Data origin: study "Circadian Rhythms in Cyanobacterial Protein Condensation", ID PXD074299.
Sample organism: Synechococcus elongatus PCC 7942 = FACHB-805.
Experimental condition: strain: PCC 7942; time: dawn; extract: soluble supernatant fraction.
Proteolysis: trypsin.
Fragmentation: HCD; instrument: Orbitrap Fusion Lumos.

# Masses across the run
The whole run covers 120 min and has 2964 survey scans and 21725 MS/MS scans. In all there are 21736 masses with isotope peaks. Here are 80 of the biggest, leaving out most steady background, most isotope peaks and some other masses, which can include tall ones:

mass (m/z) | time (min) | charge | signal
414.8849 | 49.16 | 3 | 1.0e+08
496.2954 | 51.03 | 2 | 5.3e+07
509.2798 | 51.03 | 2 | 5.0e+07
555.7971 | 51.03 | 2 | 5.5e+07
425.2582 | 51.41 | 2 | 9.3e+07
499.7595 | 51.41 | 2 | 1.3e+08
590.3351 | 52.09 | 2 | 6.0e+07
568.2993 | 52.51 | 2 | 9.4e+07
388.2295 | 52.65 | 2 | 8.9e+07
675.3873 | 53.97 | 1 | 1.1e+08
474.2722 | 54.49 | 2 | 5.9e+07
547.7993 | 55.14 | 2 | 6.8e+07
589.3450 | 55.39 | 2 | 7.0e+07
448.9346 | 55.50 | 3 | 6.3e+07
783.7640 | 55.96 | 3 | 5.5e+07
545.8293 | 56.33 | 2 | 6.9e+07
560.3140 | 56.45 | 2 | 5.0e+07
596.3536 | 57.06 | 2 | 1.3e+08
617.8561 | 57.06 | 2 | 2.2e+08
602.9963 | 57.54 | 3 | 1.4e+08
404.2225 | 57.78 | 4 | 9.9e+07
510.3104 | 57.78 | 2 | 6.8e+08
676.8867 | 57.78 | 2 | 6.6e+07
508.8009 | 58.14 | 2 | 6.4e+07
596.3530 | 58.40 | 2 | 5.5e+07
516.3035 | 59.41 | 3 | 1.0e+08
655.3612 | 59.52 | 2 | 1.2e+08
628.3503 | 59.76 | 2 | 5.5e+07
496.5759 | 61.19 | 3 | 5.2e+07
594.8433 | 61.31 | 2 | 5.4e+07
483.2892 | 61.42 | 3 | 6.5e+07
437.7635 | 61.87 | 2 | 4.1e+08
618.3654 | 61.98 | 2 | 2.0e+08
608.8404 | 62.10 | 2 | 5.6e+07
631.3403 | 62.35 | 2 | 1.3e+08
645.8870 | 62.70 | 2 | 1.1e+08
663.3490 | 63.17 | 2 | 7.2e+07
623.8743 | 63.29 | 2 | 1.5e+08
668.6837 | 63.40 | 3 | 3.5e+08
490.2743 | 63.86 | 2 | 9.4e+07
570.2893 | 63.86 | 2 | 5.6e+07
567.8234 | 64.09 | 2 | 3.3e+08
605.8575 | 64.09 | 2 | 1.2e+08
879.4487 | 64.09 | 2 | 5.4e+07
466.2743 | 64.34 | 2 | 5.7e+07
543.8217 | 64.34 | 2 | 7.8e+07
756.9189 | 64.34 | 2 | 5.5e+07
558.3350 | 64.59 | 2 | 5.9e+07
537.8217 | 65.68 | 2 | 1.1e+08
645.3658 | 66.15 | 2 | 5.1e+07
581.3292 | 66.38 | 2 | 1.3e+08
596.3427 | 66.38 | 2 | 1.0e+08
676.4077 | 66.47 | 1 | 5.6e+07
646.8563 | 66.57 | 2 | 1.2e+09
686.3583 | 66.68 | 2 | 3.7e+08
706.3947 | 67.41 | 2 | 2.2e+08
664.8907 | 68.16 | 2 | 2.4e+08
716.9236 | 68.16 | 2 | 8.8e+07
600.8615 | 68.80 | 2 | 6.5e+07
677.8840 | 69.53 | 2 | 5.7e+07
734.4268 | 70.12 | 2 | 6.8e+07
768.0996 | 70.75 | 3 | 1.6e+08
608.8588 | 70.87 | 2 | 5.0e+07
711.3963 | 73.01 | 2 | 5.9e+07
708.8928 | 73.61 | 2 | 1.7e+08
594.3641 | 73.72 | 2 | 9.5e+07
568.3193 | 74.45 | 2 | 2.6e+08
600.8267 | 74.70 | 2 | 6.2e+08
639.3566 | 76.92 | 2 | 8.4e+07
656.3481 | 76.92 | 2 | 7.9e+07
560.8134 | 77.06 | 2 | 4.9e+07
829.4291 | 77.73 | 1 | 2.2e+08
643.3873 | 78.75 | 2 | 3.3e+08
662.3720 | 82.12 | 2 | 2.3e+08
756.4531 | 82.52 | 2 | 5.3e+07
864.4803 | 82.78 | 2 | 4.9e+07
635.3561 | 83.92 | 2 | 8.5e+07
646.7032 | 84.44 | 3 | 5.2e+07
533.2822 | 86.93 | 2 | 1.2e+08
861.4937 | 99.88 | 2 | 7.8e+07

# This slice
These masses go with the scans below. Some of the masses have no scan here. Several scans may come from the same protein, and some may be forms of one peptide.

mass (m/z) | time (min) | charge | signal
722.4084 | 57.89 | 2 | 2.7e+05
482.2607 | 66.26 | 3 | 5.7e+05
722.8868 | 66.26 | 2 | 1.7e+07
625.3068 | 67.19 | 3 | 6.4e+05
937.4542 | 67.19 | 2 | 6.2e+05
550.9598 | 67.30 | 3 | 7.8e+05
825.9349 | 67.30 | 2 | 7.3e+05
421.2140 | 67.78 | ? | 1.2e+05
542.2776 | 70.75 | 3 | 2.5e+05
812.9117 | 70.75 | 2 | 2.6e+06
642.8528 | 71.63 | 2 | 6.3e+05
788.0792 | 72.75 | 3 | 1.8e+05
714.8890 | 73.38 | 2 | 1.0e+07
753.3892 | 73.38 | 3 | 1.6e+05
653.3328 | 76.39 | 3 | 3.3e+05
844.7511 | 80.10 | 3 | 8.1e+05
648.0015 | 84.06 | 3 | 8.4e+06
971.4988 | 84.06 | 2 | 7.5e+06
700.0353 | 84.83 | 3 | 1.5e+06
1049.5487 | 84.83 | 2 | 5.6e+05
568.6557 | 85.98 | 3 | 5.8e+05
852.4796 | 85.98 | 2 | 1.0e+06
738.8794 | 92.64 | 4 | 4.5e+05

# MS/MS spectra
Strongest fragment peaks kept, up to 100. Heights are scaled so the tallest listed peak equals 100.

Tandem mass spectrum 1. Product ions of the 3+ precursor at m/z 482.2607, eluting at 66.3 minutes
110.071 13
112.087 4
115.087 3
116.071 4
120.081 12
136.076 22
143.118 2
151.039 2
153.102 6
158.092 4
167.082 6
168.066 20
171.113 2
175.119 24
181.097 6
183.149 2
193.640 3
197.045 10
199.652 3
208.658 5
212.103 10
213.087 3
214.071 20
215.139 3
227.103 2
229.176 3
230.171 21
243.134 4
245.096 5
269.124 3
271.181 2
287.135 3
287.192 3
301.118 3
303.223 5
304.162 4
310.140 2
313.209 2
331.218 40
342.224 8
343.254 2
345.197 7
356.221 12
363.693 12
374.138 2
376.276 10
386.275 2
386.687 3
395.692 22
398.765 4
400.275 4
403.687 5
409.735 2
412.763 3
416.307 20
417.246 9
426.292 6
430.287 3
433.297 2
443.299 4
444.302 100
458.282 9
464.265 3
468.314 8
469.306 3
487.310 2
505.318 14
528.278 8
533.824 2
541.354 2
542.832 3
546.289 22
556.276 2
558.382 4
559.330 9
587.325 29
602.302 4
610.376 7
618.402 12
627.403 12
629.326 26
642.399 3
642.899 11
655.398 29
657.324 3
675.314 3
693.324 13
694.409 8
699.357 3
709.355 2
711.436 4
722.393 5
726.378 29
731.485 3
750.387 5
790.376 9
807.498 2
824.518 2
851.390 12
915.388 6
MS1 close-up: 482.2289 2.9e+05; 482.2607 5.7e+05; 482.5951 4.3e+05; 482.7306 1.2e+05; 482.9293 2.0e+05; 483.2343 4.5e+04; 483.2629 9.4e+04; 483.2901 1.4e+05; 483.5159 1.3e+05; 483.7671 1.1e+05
Fragment ions:
mz,ion
444.302,b2+
331.218,b1+
655.398,b4+
726.378,y6-CH4SO+
629.326,y5-CH4SO+
175.119,y1+
395.692,y6++
546.289,y4+
230.171,tag ion
416.307,a2+
693.324,y5+
363.693,y6-CH4SO++
627.403,a4+
417.246,y3+
790.376,y6+
528.278,y4-H2O+
426.292,b2-H2O+
303.223,a1+
158.092,y1-NH3+
304.162,y2+
112.087,immonium R-NH3
386.687,y6-H2O++
287.135,y2-NH3+
675.314,y5-H2O+
374.138,PM[+15.9949]E internal
541.354,b3+
Proposed peptide: [+229.1629]-TIPNPM[+15.9949]ELER
Reliability: near certain
Protein: Nif11 domain-containing protein (Synpcc7942_2366, Q31KM3)

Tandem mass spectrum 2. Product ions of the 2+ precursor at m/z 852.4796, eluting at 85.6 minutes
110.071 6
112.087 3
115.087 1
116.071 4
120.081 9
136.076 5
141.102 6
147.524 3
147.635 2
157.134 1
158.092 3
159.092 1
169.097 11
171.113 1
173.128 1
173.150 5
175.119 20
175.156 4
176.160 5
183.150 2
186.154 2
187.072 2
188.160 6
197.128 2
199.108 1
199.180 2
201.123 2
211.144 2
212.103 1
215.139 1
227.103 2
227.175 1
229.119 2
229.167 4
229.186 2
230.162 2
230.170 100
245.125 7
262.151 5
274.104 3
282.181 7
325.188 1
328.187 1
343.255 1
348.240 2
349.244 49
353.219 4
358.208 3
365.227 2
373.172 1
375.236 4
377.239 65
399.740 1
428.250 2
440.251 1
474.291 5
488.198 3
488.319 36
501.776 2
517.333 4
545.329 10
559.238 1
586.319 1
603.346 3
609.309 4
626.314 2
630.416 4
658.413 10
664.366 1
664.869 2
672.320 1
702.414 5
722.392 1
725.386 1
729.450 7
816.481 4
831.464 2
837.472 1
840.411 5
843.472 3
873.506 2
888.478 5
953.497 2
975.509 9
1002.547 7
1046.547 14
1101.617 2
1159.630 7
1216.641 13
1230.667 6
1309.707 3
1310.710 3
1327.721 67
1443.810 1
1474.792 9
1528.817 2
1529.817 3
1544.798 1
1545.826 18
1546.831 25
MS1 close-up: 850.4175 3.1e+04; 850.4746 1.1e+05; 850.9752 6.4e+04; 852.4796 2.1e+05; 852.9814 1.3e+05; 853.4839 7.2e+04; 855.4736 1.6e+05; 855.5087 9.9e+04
Fragment ions:
mz,ion
230.170,tag ion
1327.721,y13+
377.239,b1+
349.244,a1+
488.319,y4+
175.119,y1+
1046.547,y10+
1216.641,b10+
169.097,PA internal
658.413,b4+
545.329,b3+
975.509,y9+
120.081,immonium F
1159.630,y11+
729.450,b5+
245.125,y2-NH3+
1002.547,b8+
282.181,PAL internal
141.102,PA-CO internal
1230.667,y12+
702.414,y6+
888.478,y8+
474.291,b2+
262.151,y2+
517.333,a3+
816.481,b6+
375.236,y3+
630.416,a4+
353.219,PALA internal
112.087,immonium R-NH3
1310.710,y13-H2O+ isotope
358.208,y3-NH3+
158.092,y1-NH3+
274.104,SGE internal
843.472,parent-H2O++
1309.707,y13-H2O+
603.346,y5+
201.123,LS internal
199.180,LL-CO internal
187.072,GE internal
873.506,b7+
831.464,y7+
1101.617,b9+
664.869,y13++ isotope
229.119,EV internal
173.128,LS-CO internal
664.366,y13++
227.175,LL internal
586.319,y5-NH3+
440.251,PALAS internal
373.172,SGEV internal
328.187,VDL internal
Proposed peptide: [+229.1629]-FPALASGEVDLLSR
Reliability: near certain
Protein: Extracellular solute-binding protein, family 3 (Synpcc7942_0246, Q31RP1)

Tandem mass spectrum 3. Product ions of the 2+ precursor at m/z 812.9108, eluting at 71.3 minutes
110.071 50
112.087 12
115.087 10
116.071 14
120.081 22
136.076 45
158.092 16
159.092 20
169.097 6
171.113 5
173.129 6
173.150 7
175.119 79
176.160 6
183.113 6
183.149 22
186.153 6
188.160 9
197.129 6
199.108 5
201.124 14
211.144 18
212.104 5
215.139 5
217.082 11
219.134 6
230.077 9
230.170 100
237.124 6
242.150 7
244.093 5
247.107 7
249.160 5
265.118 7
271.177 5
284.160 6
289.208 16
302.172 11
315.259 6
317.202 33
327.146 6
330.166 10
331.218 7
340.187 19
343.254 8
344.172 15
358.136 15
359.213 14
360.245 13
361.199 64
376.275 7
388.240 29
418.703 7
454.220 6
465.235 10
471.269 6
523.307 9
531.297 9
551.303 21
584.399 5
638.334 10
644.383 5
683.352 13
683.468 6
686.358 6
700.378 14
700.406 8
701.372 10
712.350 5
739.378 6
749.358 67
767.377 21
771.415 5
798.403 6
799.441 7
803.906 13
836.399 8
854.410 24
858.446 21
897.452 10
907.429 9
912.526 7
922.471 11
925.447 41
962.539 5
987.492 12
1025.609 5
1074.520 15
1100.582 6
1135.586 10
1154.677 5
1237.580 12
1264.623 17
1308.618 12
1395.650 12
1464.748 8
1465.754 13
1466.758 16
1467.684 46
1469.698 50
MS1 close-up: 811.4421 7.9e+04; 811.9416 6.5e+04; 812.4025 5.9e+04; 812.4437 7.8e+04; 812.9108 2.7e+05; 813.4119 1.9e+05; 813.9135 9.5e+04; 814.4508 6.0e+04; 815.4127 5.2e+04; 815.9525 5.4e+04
Fragment ions:
mz,ion
230.170,tag ion
175.119,y1+
361.199,y2+
136.076,immonium Y
925.447,b7+
317.202,b1+
388.240,b2+
854.410,b6+
183.149,PL-CO internal
551.303,b3+
767.377,b5+
858.446,y7+
159.092,immonium W
340.187,PLE internal
211.144,PL internal
1264.623,b10+
158.092,y1-NH3+
289.208,a1+
344.172,y2-NH3+
1074.520,y9+
700.378,y5+
803.906,parent-H2O++
360.245,a2+
683.352,y5-NH3+
1308.618,y11+
1237.580,y10+
987.492,y8+
112.087,immonium R-NH3
217.082,SE internal
638.334,b4+
701.372,y5+ isotope
897.452,a7+
1135.586,b9+
523.307,a3+
907.429,b7-H2O+
836.399,b6-H2O+
169.097,AP internal
739.378,a5+
771.415,y6+
Proposed peptide: [+229.1629]-SAYSESAPLEWR
Reliability: near certain
Protein: Phycobilisome rod linker polypeptide (Synpcc7942_1049, Q31PE0)

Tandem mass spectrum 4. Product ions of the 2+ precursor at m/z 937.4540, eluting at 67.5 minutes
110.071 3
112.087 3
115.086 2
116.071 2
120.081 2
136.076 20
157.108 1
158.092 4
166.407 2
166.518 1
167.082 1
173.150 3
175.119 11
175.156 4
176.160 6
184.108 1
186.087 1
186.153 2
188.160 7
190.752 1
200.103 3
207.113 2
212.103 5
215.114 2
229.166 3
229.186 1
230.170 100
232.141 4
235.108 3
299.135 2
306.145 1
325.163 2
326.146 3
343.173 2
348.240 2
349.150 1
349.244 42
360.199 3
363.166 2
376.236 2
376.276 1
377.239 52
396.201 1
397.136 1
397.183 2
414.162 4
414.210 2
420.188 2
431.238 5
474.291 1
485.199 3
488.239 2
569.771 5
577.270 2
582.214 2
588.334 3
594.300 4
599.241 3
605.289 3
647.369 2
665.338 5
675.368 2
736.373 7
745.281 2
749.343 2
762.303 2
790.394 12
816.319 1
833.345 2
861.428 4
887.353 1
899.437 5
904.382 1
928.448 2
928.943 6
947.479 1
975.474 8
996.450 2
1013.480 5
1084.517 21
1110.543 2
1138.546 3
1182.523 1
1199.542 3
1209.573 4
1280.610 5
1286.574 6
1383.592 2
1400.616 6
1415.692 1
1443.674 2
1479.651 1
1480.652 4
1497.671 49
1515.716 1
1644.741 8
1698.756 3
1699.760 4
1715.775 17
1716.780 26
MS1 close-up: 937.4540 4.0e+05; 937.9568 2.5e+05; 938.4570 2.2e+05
Fragment ions:
mz,ion
230.170,tag ion
377.239,b1+
1497.671,y14+
349.244,a1+
1084.517,y10+
136.076,immonium Y
790.394,b5+
175.119,y1+
975.474,b7+
736.373,y7+
1286.574,y12+
1400.616,y13+
928.943,parent-NH3++
212.103,PN internal
899.437,y8+
1280.610,b10+
431.238,y4+
665.338,y6+
1013.480,y9+
414.162,PNSD internal
594.300,y5+
1209.573,b9+
1480.652,y14-NH3+
158.092,y1-NH3+
232.141,y2+
861.428,b6+
1199.542,y11+
235.108,YA internal
599.241,PNSDAN internal
588.334,b3+
360.199,y3+
200.103,AQ internal
485.199,PNSDA internal
112.087,immonium R-NH3
1138.546,b8+
928.448,parent-H2O++
1383.592,y13-NH3+
343.173,y3-NH3+
299.135,PNS internal
215.114,y2-NH3+
207.113,YA-CO internal
414.210,y4-NH3+
996.450,y9-NH3+
120.081,immonium F
1443.674,b11+
577.270,y5-NH3+
647.369,a4+
749.343,y14++
1110.543,a8+
363.166,YAQ internal
675.368,b4+
420.188,ANYA internal
474.291,b2+
1415.692,a11+
1182.523,y11-NH3+
184.108,PN-CO internal
306.145,YAA internal
349.150,ANY internal
186.087,AN internal
1479.651,y14-H2O+
947.479,a7+
157.108,y1-H2O+
Proposed peptide: [+229.1629]-FPNSDANYAAYAQGR
Reliability: near certain
Protein: Extracellular solute-binding protein, family 3 (Synpcc7942_0246, Q31RP1)

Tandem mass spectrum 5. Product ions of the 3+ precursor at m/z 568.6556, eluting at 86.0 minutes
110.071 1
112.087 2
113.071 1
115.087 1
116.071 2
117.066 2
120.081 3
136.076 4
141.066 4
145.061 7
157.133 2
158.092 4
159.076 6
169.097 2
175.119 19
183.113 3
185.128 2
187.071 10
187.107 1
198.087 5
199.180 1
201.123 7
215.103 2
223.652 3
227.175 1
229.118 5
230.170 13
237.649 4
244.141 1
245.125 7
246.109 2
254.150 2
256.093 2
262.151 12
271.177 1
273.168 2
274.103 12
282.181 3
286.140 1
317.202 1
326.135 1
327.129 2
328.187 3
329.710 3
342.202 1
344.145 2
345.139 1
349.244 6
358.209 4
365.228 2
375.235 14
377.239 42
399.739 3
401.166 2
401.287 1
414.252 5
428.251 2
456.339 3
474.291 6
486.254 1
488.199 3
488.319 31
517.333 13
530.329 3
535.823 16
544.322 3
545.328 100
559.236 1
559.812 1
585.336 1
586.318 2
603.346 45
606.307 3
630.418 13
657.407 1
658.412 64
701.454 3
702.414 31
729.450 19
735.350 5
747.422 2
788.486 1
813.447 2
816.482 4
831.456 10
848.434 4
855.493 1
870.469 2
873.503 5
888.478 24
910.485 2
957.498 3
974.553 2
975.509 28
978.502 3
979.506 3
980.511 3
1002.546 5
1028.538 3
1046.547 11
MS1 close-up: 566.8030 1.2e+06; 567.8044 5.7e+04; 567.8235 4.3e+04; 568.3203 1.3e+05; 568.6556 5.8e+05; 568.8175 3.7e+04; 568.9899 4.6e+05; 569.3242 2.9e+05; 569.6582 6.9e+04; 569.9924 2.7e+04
Same neutral mass as scan 2, in a different charge state and at about the same time. Recurring here: scan 2's y3+, y4+, y5+, y6+, y7+, y8+, y9+ and y10+.
Fragment ions:
mz,ion
545.328,b3+
658.412,b4+
603.346,y5+
377.239,b1+
488.319,y4+
702.414,y6+
975.509,y9+
888.478,y8+
175.119,y1+
729.450,b5+
375.235,y3+
230.170,tag ion
630.418,a4+
517.333,a3+
274.103,SGE internal
262.151,y2+
1046.547,y10+
187.071,GE internal
831.456,y7+
245.125,y2-NH3+
145.061,SG internal
201.123,LS internal
159.076,AS internal
349.244,a1+
474.291,b2+
229.118,EV internal
873.503,b7+
1002.546,b8+
158.092,y1-NH3+
816.482,b6+
358.209,y3-NH3+
141.066,AS-H2O internal
120.081,immonium F
701.454,a5+
957.498,y9-H2O+
1028.538,y10-H2O+
282.181,PAL internal
328.187,VDL internal
183.113,LS-H2O internal
169.097,PA internal
112.087,immonium R-NH3
813.447,y7-H2O+
117.066,SG-CO internal
401.166,GEVD internal
344.145,EVD internal
974.553,a8+
215.103,VD internal
586.318,y5-NH3+
256.093,SGE-H2O internal
185.128,AL internal
157.133,AL-CO internal
870.469,y8-H2O+
199.180,LL-CO internal
855.493,b7-H2O+
227.175,LL internal
342.202,DLL internal
286.140,GEV internal
345.139,ASGE internal
585.336,y5-H2O+
326.135,EVD-H2O internal
244.141,y2-H2O+
788.486,a6+
187.107,VD-CO internal
Proposed peptide: [+229.1629]-FPALASGEVDLLSR
Reliability: near certain
Protein: Extracellular solute-binding protein, family 3 (Synpcc7942_0246, Q31RP1)
Likely also present: [+229.1629]-NFDELLR, 2+, precursor 568.32. Ions: y3+ 401.287, y4+ 530.329, b3+ 606.307, b4+ 735.350, b5+ 848.434

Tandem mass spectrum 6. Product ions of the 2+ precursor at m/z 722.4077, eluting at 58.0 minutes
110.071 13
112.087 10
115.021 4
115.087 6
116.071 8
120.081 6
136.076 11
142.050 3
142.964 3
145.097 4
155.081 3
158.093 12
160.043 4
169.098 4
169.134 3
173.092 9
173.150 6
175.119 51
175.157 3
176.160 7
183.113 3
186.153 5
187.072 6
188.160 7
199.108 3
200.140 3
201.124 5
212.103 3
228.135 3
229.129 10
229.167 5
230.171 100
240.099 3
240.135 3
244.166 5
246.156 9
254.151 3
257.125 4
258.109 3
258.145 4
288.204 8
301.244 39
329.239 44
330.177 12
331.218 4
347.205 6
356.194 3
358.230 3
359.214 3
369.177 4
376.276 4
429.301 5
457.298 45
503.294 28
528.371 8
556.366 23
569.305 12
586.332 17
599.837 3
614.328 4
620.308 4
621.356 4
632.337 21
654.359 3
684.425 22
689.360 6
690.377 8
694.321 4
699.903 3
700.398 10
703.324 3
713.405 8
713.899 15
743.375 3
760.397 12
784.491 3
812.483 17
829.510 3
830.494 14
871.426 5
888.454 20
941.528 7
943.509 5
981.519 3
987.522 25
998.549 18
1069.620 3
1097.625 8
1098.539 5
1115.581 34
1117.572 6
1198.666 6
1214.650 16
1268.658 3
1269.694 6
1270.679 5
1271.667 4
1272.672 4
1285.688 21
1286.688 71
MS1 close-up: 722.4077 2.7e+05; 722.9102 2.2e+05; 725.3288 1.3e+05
Fragment ions:
mz,ion
230.171,tag ion
175.119,y1+
457.298,b2+
329.239,b1+
301.244,a1+
1115.581,y10+
503.294,y5+
987.522,y9+
556.366,b3+
684.425,b4+
632.337,y6+
888.454,y8+
998.549,b7+
812.483,b5+
713.899,parent-NH3++
330.177,y3-NH3+
760.397,y7+
158.093,y1-NH3+
229.129,y2-NH3+
112.087,immonium R-NH3
173.092,TA internal
246.156,y2+
713.405,parent-H2O++
528.371,a3+
1097.625,b8+
941.528,b6+
347.205,y3+
1198.666,b9+
1269.694,b10+
187.072,Q[+0.9840]G internal
429.301,a2+
201.124,VT internal
1270.679,b10+ isotope
871.426,y8-NH3+
614.328,y6-H2O+
145.097,TA-CO internal
257.125,QQ internal
1272.672,b10+ 3rd isotope
1271.667,b10+ 2nd isotope
258.145,GVT internal
743.375,y7-NH3+
356.194,QVQ internal
228.135,QV internal
258.109,QQ[+0.9840] internal
200.140,QV-CO internal
240.135,GVT-H2O internal
183.113,VT-H2O internal
784.491,a5+
981.519,b7-NH3+
1069.620,a8+
155.081,TA-H2O internal
Proposed peptide: [+229.1629]-VQVQQQ[+0.9840]GVTAR
Reliability: near certain
Protein: Phycobilisome rod linker polypeptide (Synpcc7942_1049, Q31PE0)

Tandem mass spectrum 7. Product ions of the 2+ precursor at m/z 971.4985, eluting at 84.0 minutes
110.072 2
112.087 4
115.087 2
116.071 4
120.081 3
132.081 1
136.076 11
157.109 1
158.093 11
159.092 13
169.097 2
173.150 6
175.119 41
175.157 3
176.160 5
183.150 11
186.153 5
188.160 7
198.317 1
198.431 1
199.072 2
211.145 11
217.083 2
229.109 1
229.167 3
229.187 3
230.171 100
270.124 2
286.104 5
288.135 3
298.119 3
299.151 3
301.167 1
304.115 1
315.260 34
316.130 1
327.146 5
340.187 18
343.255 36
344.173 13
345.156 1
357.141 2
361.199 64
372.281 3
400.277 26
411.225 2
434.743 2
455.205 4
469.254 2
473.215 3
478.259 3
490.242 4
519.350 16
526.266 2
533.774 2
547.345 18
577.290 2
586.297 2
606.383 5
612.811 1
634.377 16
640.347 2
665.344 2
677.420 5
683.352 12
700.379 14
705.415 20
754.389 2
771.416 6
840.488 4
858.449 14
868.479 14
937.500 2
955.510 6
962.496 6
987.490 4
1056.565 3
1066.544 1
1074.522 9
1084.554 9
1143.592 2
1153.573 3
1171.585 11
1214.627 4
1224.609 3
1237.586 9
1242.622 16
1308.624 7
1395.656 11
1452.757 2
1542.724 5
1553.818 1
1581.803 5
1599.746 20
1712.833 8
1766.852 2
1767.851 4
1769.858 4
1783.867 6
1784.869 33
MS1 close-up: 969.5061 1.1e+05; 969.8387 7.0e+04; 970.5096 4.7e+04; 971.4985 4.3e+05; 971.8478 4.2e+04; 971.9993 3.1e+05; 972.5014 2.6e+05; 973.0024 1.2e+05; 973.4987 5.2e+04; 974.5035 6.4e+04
Compared with scan 3, this peptide measures about 317.18 Da heavier. Recurring here: that scan's y2+, y5+, y6+, y7+, y8+, y9+, y10+ and y11+. Moved by the same mass: that scan's b1+ to 634.377 (b4+ here), b2+ to 705.415 (b5+ here), b3+ to 868.479 (b6+ here), b4+ to 955.510 (b7+ here), b5+ to 1084.554 (b8+ here).
Fragment ions:
mz,ion
230.171,tag ion
361.199,y2+
175.119,y1+
343.255,b1+
315.260,a1+
400.277,b2+
1599.746,y14+
705.415,b5+
340.187,PLE internal
547.345,b3+
1242.622,b10+
519.350,a3+
634.377,b4+
858.449,y7+
868.479,b6+
700.379,y5+
344.173,y2-NH3+
159.092,immonium W
683.352,y5-NH3+
183.150,PL-CO internal
1171.585,b9+
158.093,y1-NH3+
1395.656,y12+
211.145,PL internal
136.076,immonium Y
1084.554,b8+
1074.522,y9+
1237.586,y10+
1308.624,y11+
771.416,y6+
955.510,b7+
962.496,parent-H2O++
677.420,a5+
1581.803,b13+
286.104,SES-H2O internal
1542.724,y13+
606.383,a4+
1214.627,a10+
840.488,a6+
987.490,y8+
490.242,y3+
112.087,immonium R-NH3
1224.609,b10-H2O+
120.081,immonium F
1056.565,a8+
288.135,EW-CO internal
298.119,EW-H2O internal
473.215,y3-NH3+
1153.573,b9-H2O+
372.281,a2+
526.266,PLEW internal
1452.757,b12+
217.083,SE internal
586.297,y4-NH3+
411.225,APLE internal
937.500,b7-H2O+
1143.592,a9+
169.097,AP internal
199.072,SE-H2O internal
754.389,y6-NH3+
157.109,y1-H2O+
316.130,EW internal
1553.818,a13+
1066.544,b8-H2O+
304.115,SES internal
Proposed peptide: [+229.1629]-LGFSAYSESAPLEWR
Reliability: near certain
Protein: Phycobilisome rod linker polypeptide (Synpcc7942_1049, Q31PE0)

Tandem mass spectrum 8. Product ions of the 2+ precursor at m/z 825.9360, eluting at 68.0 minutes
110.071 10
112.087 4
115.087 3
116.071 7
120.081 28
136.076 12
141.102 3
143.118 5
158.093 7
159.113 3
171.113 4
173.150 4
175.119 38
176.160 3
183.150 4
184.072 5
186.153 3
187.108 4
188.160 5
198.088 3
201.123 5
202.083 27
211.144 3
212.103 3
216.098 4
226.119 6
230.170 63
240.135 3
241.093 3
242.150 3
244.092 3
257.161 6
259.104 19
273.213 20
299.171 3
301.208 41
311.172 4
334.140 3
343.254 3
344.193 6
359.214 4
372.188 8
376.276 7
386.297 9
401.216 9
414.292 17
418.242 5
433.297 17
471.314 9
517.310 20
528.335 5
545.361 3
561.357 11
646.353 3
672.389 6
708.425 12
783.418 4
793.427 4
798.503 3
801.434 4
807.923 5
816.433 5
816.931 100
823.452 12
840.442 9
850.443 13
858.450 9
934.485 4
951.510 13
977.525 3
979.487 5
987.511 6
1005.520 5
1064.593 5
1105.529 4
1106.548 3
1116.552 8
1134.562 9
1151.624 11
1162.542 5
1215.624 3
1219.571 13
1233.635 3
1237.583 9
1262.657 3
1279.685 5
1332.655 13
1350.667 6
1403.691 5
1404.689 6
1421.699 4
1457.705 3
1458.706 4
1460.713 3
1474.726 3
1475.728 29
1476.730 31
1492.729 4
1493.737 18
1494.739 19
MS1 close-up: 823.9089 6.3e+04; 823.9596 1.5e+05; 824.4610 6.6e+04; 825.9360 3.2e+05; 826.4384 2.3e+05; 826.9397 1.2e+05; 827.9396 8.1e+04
Fragment ions:
mz,ion
816.931,parent-H2O++
230.170,tag ion
120.081,immonium F
202.083,b2+
259.104,b3+
433.297,y2+
951.510,y6+
823.452,y5+
708.425,y4+
1151.624,y8+
561.357,y3+
372.188,b4+
376.276,y1+
344.193,a4+
1279.685,y9+
1064.593,y7+
184.072,b2-H2O+
934.485,y6-NH3+
1262.657,y9-NH3+
241.093,b3-H2O+
299.171,GIQ internal
Proposed peptide: NSGIQSLQDFQGK[+229.1629]
Reliability: near certain
Protein: Extracellular solute-binding protein, family 3 (Synpcc7942_0246, Q31RP1)

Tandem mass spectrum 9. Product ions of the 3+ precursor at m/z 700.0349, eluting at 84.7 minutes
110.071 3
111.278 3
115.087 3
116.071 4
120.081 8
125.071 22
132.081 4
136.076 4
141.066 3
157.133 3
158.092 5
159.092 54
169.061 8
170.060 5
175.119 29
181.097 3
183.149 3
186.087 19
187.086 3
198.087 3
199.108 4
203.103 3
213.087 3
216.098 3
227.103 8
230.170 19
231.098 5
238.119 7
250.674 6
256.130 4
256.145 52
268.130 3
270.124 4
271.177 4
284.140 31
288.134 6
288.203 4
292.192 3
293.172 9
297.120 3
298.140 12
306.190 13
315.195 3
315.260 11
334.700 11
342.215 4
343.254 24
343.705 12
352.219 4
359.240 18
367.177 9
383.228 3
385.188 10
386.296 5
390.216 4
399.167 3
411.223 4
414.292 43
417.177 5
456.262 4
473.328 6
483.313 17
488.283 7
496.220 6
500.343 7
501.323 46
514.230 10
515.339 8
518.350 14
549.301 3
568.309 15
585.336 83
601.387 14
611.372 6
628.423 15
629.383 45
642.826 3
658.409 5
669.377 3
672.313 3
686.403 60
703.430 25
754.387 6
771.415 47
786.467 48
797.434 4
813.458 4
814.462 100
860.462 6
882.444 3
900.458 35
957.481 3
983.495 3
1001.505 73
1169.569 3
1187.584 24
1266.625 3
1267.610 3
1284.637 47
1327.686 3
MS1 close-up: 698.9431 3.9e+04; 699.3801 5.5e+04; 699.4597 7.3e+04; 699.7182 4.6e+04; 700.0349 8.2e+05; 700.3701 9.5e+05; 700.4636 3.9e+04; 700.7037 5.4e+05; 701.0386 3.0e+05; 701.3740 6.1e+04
Fragment ions:
mz,ion
814.462,b6+
585.336,y5+
1001.505,y8+
686.403,b5+
159.092,immonium W
256.145,PW-CO internal
786.467,a6+
1284.637,y10+
771.415,y6+
501.323,b3+
629.383,b4+
414.292,b2+
900.458,y7+
284.140,PW internal
175.119,y1+
343.254,b1+
1187.584,y9+
230.170,tag ion
186.087,QG internal
359.240,y3+
483.313,b3-H2O+
568.309,y5-NH3+
601.387,a4+
298.140,PEA internal
315.260,a1+
514.230,PWTE internal
385.188,PWT internal
367.177,PWT-H2O internal
293.172,y5++
227.103,PE internal
488.283,y4+
611.372,b4-H2O+
754.387,y6-NH3+
473.328,a3+
288.134,WT internal
658.409,a5+
231.098,TE internal
158.092,y1-NH3+
417.177,WTE internal
386.296,a2+
271.177,y2-NH3+
797.434,b6-NH3+
199.108,PE-CO internal
342.215,y3-NH3+
411.223,PEAL internal
288.203,y2+
270.124,WT-H2O internal
1266.625,y10-H2O+
203.103,TE-CO internal
669.377,b5-NH3+
882.444,y7-H2O+
198.087,SQ-H2O internal
216.098,SQ internal
213.087,TE-H2O internal
399.167,WTE-H2O internal
983.495,y8-H2O+
1267.610,y10-NH3+
1327.686,b10+
642.826,y10++
1169.569,y9-H2O+
Proposed peptide: [+229.1629]-LASQGQPWTEWPEALR
Reliability: near certain
Protein: 4-alpha-glucanotransferase (Synpcc7942_1019, Q31PH0)

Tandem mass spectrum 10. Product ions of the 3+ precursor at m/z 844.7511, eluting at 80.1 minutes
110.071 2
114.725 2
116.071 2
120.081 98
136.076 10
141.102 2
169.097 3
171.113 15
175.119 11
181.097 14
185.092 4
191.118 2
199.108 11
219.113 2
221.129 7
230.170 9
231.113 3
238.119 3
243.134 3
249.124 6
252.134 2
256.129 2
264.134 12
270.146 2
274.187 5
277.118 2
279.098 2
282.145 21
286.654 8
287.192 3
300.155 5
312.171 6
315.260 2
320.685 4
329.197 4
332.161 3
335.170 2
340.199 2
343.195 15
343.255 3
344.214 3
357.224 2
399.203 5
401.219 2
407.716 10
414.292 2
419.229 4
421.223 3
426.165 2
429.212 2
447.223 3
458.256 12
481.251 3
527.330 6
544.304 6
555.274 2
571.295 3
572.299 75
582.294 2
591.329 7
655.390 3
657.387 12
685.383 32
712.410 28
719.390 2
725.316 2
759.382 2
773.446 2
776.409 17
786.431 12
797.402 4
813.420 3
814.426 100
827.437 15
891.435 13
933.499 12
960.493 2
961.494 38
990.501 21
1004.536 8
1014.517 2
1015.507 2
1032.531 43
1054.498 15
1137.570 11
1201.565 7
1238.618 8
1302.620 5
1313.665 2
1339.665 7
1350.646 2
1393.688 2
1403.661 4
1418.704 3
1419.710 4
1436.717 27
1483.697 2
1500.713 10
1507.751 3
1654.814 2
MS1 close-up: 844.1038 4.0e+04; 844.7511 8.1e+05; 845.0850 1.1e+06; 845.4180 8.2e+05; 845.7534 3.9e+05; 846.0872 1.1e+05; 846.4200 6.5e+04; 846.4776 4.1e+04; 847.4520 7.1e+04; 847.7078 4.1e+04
Fragment ions:
mz,ion
814.426,b6+
120.081,immonium F
572.299,b4+
1032.531,b8+
961.494,b7+
685.383,b5+
712.410,y7-CH4SO+
1436.717,y13-CH4SO+
282.145,PTT-H2O internal
990.501,y9-CH4SO+
776.409,y7+
827.437,y8-CH4SO+
171.113,GL internal
1054.498,y9+
181.097,PT-H2O internal
891.435,y8+
458.256,b3+
786.431,a6+
657.387,a5+
933.499,a7+
199.108,PT internal
175.119,y1+
1137.570,y10-CH4SO+
1500.713,y13+
136.076,immonium Y
230.170,tag ion
1238.618,y11-CH4SO+
1004.536,a8+
221.129,TF-CO internal
591.329,y5+
1201.565,y10+
1339.665,y12-CH4SO+
249.124,TF internal
544.304,a4+
527.330,y5-CH4SO+
300.155,PTT internal
399.203,GNNL internal
274.187,y2+
1302.620,y11+
1403.661,y12+
797.402,b6-NH3+
169.097,AP internal
421.223,y3+
655.390,y6-CH4SO+
287.192,b1+
1507.751,y14-CH4SO+
231.113,TF-H2O internal
447.223,PTTF internal
344.214,b2+
243.134,LE internal
1015.507,b8-NH3+
141.102,AP-CO internal
277.118,EF internal
555.274,b4-NH3+
719.390,y6+
725.316,PTTFYD internal
191.118,FA-CO internal
426.165,FYD internal
279.098,YD internal
357.224,y3-CH4SO+
270.146,APT internal
252.134,APT-H2O internal
1483.697,y13-NH3+
759.382,y7-NH3+
1014.517,b8-H2O+
1313.665,b11-H2O+
219.113,FA internal
1654.814,y15-CH4SO+
Proposed peptide: [+229.1629]-GGNNLEFAPTTFYDGQGLM[+15.9949]VR
Reliability: near certain
Protein: Extracellular solute-binding protein, family 3 (Synpcc7942_0246, Q31RP1)

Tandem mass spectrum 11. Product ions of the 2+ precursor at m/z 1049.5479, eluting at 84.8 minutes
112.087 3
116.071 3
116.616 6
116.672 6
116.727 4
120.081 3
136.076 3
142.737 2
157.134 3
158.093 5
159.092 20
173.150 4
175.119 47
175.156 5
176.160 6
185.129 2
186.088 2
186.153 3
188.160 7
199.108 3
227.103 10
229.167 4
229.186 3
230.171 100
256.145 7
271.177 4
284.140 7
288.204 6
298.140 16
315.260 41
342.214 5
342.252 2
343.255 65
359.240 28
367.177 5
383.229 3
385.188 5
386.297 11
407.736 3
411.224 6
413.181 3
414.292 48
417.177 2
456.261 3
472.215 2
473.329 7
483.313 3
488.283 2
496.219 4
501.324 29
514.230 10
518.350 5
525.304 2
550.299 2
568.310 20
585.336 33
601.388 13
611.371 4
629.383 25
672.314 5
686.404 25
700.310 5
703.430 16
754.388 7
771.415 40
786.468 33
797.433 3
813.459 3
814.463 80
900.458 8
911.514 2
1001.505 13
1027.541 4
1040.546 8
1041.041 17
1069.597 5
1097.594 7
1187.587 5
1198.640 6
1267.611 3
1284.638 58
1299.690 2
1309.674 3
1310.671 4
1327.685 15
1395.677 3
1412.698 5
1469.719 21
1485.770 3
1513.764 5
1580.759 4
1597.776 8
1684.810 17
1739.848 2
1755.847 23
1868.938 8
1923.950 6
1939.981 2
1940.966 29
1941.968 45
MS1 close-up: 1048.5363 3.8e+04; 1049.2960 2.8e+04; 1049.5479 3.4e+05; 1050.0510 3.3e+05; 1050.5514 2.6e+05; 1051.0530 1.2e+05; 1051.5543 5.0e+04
The same neutral mass as scan 9, at another charge and at about the same time. Shared peaks include that scan's y3+, y4+, y5+, y6+, y7+, y8+, y9+ and y10+.
Fragment ions:
mz,ion
230.171,tag ion
814.463,b6+
343.255,b1+
1284.638,y10+
414.292,b2+
175.119,y1+
315.260,a1+
771.415,y6+
585.336,y5+
786.468,a6+
501.324,b3+
359.240,y3+
686.404,b5+
629.383,b4+
1755.847,y15+
1469.719,y12+
568.310,y5-NH3+
159.092,immonium W
1684.810,y14+
1041.041,parent-NH3++
298.140,PEA internal
1327.685,b10+
1001.505,y8+
601.388,a4+
386.297,a2+
514.230,PWTE internal
227.103,PE internal
1597.776,y13+
900.458,y7+
1040.546,parent-H2O++
1097.594,b8+
256.145,PW-CO internal
754.388,y6-NH3+
473.329,a3+
284.140,PW internal
288.204,y2+
1198.640,b9+
411.224,PEAL internal
1513.764,b11+
1412.698,y11+
367.177,PWT-H2O internal
385.188,PWT internal
342.214,y3-NH3+
158.093,y1-NH3+
1187.587,y9+
700.310,PWTEW internal
1069.597,a8+
611.371,b4-H2O+
271.177,y2-NH3+
1310.671,b10-H2O+ isotope
1580.759,y13-NH3+
112.087,immonium R-NH3
483.313,b3-H2O+
1267.611,y10-NH3+
1309.674,b10-H2O+
199.108,PE-CO internal
1395.677,y11-NH3+
1485.770,a11+
157.134,AL-CO internal
797.433,b6-NH3+
413.181,EWP internal
1299.690,a10+
1739.848,b13+
911.514,b7+
488.283,y4+
186.088,QG internal
417.177,WTE internal
185.129,AL internal
Proposed peptide: [+229.1629]-LASQGQPWTEWPEALR
Reliability: near certain
Protein: 4-alpha-glucanotransferase (Synpcc7942_1019, Q31PH0)

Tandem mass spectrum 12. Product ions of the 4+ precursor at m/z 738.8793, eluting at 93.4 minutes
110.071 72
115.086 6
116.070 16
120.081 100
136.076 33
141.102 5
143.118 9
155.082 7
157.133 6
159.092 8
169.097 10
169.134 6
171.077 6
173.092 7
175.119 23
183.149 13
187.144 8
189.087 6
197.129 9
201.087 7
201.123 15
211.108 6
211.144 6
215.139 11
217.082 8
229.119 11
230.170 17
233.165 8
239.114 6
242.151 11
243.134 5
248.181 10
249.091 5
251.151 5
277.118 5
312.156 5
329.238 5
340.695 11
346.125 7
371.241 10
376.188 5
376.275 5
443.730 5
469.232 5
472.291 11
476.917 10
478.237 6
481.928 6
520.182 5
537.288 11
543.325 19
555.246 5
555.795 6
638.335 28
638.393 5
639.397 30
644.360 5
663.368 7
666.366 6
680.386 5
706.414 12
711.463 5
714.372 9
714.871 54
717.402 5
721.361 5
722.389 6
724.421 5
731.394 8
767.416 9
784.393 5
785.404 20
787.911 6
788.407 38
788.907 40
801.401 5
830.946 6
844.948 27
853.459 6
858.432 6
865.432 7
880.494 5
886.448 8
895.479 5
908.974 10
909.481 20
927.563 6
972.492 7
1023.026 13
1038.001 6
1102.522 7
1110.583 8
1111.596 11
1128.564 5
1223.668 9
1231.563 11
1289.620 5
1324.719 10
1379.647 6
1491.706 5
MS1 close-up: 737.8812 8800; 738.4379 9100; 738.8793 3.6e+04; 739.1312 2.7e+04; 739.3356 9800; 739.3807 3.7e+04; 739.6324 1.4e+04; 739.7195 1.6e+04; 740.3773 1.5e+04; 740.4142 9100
Fragment ions:
mz,ion
120.081,immonium F
110.071,immonium H
136.076,immonium Y
638.335,b4+
175.119,y1+
785.404,b5+
543.325,y5+
230.170,tag ion
537.288,b3+
1111.596,y10+ isotope
1231.563,b9+
472.291,y4+
340.695,y6++
1324.719,y12+
371.241,y3+
1223.668,y11+
767.416,y7+
1110.583,y10+
886.448,b6+
731.394,y13++
972.492,b15++
346.125,SEE internal
663.368,y6-NH3+
865.432,b13++
1102.522,b8+
722.389,y13-H2O++
555.795,y10++
680.386,y6+
880.494,y8+
1491.706,b11+
Proposed peptide: [+229.1629]-SGYTFTSEEFIHTITELSHATPVR
Reliability: near certain
Protein: Nif11 domain-containing protein (Synpcc7942_2366, Q31KM3)

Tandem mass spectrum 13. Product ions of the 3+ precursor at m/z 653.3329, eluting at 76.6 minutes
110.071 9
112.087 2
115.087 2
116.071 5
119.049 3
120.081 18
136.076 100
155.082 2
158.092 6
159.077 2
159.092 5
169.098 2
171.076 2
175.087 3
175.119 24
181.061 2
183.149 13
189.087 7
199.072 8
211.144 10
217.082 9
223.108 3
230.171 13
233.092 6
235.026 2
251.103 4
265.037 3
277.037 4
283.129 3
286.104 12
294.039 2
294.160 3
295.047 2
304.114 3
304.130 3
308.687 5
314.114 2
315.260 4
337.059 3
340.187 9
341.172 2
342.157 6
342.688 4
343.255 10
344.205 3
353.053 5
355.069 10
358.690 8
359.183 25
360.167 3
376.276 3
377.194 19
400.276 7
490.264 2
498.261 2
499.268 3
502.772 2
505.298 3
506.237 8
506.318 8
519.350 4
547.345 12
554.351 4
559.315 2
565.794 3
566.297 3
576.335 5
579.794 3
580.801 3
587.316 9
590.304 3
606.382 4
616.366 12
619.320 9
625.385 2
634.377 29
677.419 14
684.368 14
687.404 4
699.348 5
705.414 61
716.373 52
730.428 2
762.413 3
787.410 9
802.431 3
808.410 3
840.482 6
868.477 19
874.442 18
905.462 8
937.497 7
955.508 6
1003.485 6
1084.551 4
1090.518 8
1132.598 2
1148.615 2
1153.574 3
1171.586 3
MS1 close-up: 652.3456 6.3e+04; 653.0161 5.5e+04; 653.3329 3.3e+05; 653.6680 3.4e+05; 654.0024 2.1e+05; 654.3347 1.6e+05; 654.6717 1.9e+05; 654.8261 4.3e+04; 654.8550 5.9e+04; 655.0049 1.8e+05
Compared with scan 7, the neutral mass is about 15.99 Da heavier. Shared peaks include scan 7's b3+, b4+, b5+, b6+, b7+, b8+, b9+ and y1+. Moved by the same mass: scan 7's y2+ to 377.194, y3+ to 506.237, y5+ to 716.373, y6+ to 787.410, y7+ to 874.442.
Fragment ions:
mz,ion
136.076,immonium Y
705.414,b5+
716.373,y5+
634.377,b4+
359.183,y2-H2O+
175.119,y1+
377.194,y2+
868.477,b6+
874.442,y7+
120.081,immonium F
677.419,a5+
230.171,tag ion
183.149,PL-CO internal
547.345,b3+
286.104,SES-H2O internal
616.366,b4-H2O+
211.144,PL internal
343.255,b1+
217.082,SE internal
619.320,y4+
340.187,PLE internal
787.410,y6+
199.072,SE-H2O internal
1090.518,y9+
506.237,y3+
358.690,y5++
937.497,b7-H2O+
400.276,b2+
189.087,SE-CO internal
158.092,y1-NH3+
955.508,b7+
840.482,a6+
233.092,YS-H2O internal
1003.485,y8+
699.348,y5-NH3+
159.092,immonium W
687.404,b5-H2O+
315.260,a1+
519.350,a3+
251.103,YS internal
1084.551,b8+
606.382,a4+
360.167,y2-NH3+
1153.574,b9-H2O+
1171.586,b9+
223.108,YS-CO internal
304.114,SES internal
112.087,immonium R-NH3
159.077,SA internal
169.098,AP internal
Proposed peptide: [+229.1629]-LGFSAYSESAPLEW[+15.9949]R
Reliability: very likely
Protein: Phycobilisome rod linker polypeptide (Synpcc7942_1049, Q31PE0)

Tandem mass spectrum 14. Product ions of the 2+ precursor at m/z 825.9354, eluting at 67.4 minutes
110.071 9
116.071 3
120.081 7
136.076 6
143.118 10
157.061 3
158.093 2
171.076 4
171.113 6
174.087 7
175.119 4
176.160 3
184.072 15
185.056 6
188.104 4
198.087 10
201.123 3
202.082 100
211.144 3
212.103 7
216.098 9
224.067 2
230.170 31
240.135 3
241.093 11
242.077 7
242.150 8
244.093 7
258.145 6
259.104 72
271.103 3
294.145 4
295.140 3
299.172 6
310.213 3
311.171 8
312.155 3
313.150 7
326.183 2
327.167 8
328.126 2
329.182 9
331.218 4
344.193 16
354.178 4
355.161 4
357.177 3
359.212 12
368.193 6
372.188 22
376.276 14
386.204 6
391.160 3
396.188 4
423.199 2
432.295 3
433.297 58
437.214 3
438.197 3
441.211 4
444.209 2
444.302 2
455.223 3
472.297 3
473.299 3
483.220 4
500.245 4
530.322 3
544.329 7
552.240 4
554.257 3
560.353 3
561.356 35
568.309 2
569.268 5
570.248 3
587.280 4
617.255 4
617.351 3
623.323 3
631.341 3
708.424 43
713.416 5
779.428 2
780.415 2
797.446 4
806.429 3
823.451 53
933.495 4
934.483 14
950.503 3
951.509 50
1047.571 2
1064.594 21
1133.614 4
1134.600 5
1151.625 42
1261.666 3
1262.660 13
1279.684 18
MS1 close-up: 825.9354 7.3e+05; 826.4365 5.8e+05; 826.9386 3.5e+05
Same precursor as scan 8. Shared peaks include that scan's y2+, y3+, y4+, y5+, y6+, y7+, y8+ and y9+.
Fragment ions:
mz,ion
202.082,b2+
259.104,b3+
433.297,y2+
823.451,y5+
951.509,y6+
708.424,y4+
1151.625,y8+
561.356,y3+
230.170,tag ion
372.188,b4+
1064.594,y7+
1279.684,y9+
344.193,a4+
184.072,b2-H2O+
934.483,y6-NH3+
376.276,y1+
1262.660,y9-NH3+
241.093,b3-H2O+
143.118,GI-CO internal
198.087,QS-H2O internal
216.098,QS internal
329.182,IQS internal
242.150,IQ internal
311.171,IQS-H2O internal
544.329,y3-NH3+
120.081,immonium F
242.077,b3-NH3+
174.087,a2+
244.093,QD internal
171.113,GI internal
185.056,b2-NH3+
258.145,SGI internal
386.204,SGIQ internal
299.172,GIQ internal
569.268,b6-H2O+
1134.600,y8-NH3+
933.495,y6-H2O+
500.245,b5+
355.161,b4-NH3+
188.104,QS-CO internal
587.280,b6+
1133.614,y8-H2O+
483.220,b5-NH3+
354.178,b4-H2O+
201.123,SL internal
806.429,y5-NH3+
570.248,b6-NH3+
391.160,QDF internal
240.135,SGI-H2O internal
357.177,LQD internal
631.341,y9-H2O++
1261.666,y9-H2O+
444.209,SLQD internal
1047.571,y7-NH3+
Proposed peptide: NSGIQSLQDFQGK[+229.1629]
Reliability: near certain
Protein: Extracellular solute-binding protein, family 3 (Synpcc7942_0246, Q31RP1)

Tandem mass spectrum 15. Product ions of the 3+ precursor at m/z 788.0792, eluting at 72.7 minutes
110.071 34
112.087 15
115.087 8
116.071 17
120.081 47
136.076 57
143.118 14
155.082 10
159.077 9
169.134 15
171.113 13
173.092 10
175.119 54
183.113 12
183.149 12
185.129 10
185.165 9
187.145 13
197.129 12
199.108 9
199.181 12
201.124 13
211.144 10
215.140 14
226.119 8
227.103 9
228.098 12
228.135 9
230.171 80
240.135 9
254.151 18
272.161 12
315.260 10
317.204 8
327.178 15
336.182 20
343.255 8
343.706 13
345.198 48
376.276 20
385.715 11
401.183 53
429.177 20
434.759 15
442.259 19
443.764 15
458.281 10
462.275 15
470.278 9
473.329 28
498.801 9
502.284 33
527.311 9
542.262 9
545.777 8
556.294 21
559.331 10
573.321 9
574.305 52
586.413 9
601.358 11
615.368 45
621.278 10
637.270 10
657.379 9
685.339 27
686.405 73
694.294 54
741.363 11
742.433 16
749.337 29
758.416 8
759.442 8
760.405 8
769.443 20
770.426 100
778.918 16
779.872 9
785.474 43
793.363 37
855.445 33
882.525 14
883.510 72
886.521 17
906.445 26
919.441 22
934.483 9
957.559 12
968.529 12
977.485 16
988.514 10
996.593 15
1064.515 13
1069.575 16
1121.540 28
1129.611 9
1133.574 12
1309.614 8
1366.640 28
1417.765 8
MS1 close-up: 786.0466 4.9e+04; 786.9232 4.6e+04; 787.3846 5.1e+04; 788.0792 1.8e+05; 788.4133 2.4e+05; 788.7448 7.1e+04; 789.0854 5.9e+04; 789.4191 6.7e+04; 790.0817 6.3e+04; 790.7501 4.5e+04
Fragment ions:
mz,ion
770.426,b6+
230.171,tag ion
883.510,b7+
694.294,y7+
175.119,y1+
574.305,b4+
345.198,b1+
793.363,y8+
1366.640,y15+
1121.540,y12+
906.445,y9+
556.294,b4-H2O+
254.151,SAL-H2O internal
742.433,a6+
977.485,y10+
112.087,immonium R-NH3
996.593,b8+
1064.515,y11+
272.161,SAL internal
637.270,y6+
317.204,a1+
1309.614,y14+
Proposed peptide: [+229.1629]-N[+0.9840]AASPVLIGSTGSALVGTC[+57.0215]GGSR
Reliability: near certain
Protein: Phycobilisome rod linker polypeptide (Synpcc7942_1049, Q31PE0)

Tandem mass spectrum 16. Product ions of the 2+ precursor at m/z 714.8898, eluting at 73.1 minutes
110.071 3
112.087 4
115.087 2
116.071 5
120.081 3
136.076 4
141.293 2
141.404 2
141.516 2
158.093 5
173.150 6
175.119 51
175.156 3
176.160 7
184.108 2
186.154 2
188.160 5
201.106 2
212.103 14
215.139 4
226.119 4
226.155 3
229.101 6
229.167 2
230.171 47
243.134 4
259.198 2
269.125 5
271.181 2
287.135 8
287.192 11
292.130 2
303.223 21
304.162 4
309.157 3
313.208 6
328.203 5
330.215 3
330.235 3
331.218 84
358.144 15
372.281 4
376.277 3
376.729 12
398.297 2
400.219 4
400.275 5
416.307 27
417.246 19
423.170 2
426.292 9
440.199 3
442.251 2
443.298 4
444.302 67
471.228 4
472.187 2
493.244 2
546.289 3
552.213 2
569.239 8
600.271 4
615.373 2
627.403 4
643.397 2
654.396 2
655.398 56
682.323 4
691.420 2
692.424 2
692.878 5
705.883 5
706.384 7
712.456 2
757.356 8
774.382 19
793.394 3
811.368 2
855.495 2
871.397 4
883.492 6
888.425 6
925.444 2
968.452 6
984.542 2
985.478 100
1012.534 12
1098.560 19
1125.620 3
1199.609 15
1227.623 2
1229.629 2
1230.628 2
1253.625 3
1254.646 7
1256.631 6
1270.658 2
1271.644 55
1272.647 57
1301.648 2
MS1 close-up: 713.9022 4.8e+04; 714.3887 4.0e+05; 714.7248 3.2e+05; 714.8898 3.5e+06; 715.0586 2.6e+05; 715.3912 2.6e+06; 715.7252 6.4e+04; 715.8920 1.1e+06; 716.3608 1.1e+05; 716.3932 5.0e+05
Relative to scan 1, this peptide measures about 16.00 Da lighter. Shared peaks include scan 1's b1+, b2+, b4+, y1+, y2+, y3+ and y4+. Shifted by that mass: scan 1's y6+ to 774.382.
Fragment ions:
mz,ion
985.478,y8+
331.218,b1+
444.302,b2+
655.398,b4+
175.119,y1+
230.171,tag ion
416.307,a2+
303.223,a1+
1098.560,y9+
417.246,y3+
774.382,y6+
358.144,PME internal
212.103,PN internal
1012.534,b7+
426.292,b2-H2O+
757.356,y6-NH3+
569.239,PNPME internal
287.135,y2-NH3+
706.384,parent-NH3++
968.452,y8-NH3+
888.425,y7+
229.101,PM internal
883.492,b6+
158.093,y1-NH3+
705.883,parent-H2O++
400.219,y3-NH3+
471.228,PMEL internal
215.139,EL-CO internal
243.134,EL internal
682.323,PNPMEL internal
871.397,y7-NH3+
112.087,immonium R-NH3
627.403,a4+
304.162,y2+
600.271,PMELE internal
1125.620,b8+
546.289,y4+
440.199,PNPM internal
309.157,PNP internal
201.106,PM-CO internal
493.244,y8++
184.108,PN-CO internal
984.542,a7+
855.495,a6+
472.187,NPME internal
Proposed peptide: [+229.1629]-TIPNPMELER
Reliability: near certain
Protein: Nif11 domain-containing protein (Synpcc7942_2366, Q31KM3)

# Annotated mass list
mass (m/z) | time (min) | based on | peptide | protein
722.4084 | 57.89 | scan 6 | [+229.1629]-VQVQQQ[+0.9840]GVTAR | Phycobilisome rod linker polypeptide (Q31PE0)
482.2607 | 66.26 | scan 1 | [+229.1629]-TIPNPM[+15.9949]ELER | Nif11 domain-containing protein (Q31KM3)
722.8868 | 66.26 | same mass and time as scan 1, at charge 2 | [+229.1629]-TIPNPM[+15.9949]ELER | Nif11 domain-containing protein (Q31KM3)
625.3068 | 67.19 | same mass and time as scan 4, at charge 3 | [+229.1629]-FPNSDANYAAYAQGR | Extracellular solute-binding protein, family 3 (Q31RP1)
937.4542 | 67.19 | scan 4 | [+229.1629]-FPNSDANYAAYAQGR | Extracellular solute-binding protein, family 3 (Q31RP1)
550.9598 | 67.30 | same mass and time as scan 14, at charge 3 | NSGIQSLQDFQGK[+229.1629] | Extracellular solute-binding protein, family 3 (Q31RP1)
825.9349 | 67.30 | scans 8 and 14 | NSGIQSLQDFQGK[+229.1629] | Extracellular solute-binding protein, family 3 (Q31RP1)
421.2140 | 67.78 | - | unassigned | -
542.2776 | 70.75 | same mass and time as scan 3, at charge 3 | [+229.1629]-SAYSESAPLEWR | Phycobilisome rod linker polypeptide (Q31PE0)
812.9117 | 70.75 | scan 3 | [+229.1629]-SAYSESAPLEWR | Phycobilisome rod linker polypeptide (Q31PE0)
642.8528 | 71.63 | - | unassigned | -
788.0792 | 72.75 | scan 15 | [+229.1629]-N[+0.9840]AASPVLIGSTGSALVGTC[+57.0215]GGSR | Phycobilisome rod linker polypeptide (Q31PE0)
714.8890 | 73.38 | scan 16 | [+229.1629]-TIPNPMELER | Nif11 domain-containing protein (Q31KM3)
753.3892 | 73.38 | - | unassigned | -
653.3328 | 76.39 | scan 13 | [+229.1629]-LGFSAYSESAPLEW[+15.9949]R | Phycobilisome rod linker polypeptide (Q31PE0)
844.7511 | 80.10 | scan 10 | [+229.1629]-GGNNLEFAPTTFYDGQGLM[+15.9949]VR | Extracellular solute-binding protein, family 3 (Q31RP1)
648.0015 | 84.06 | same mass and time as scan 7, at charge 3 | [+229.1629]-LGFSAYSESAPLEWR | Phycobilisome rod linker polypeptide (Q31PE0)
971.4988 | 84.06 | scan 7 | [+229.1629]-LGFSAYSESAPLEWR | Phycobilisome rod linker polypeptide (Q31PE0)
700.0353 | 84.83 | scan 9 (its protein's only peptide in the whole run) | [+229.1629]-LASQGQPWTEWPEALR | 4-alpha-glucanotransferase (Q31PH0) (rests on one peptide)
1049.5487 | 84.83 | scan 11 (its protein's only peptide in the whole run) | [+229.1629]-LASQGQPWTEWPEALR | 4-alpha-glucanotransferase (Q31PH0) (rests on one peptide)
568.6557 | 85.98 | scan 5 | [+229.1629]-FPALASGEVDLLSR | Extracellular solute-binding protein, family 3 (Q31RP1)
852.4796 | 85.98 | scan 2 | [+229.1629]-FPALASGEVDLLSR | Extracellular solute-binding protein, family 3 (Q31RP1)
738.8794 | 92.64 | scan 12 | [+229.1629]-SGYTFTSEEFIHTITELSHATPVR | Nif11 domain-containing protein (Q31KM3)

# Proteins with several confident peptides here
- Scans 1, 12 and 16: 2 peptides of Nif11 domain-containing protein (Synpcc7942_2366, Q31KM3). These scans cover residues 39-62 and 73-82 of its 92 residues.
- Scans 2, 4, 5, 8, 10 and 14: 4 peptides of Extracellular solute-binding protein, family 3 (Synpcc7942_0246, Q31RP1). These scans cover residues 107-120, 132-152, 154-166 and 196-210 of its 359 residues.
- Scans 3, 6, 7, 13 and 15: 4 peptides of Phycobilisome rod linker polypeptide (Synpcc7942_1049, Q31PE0). These scans cover residues 10-24, 196-218 and 224-234 of its 273 residues.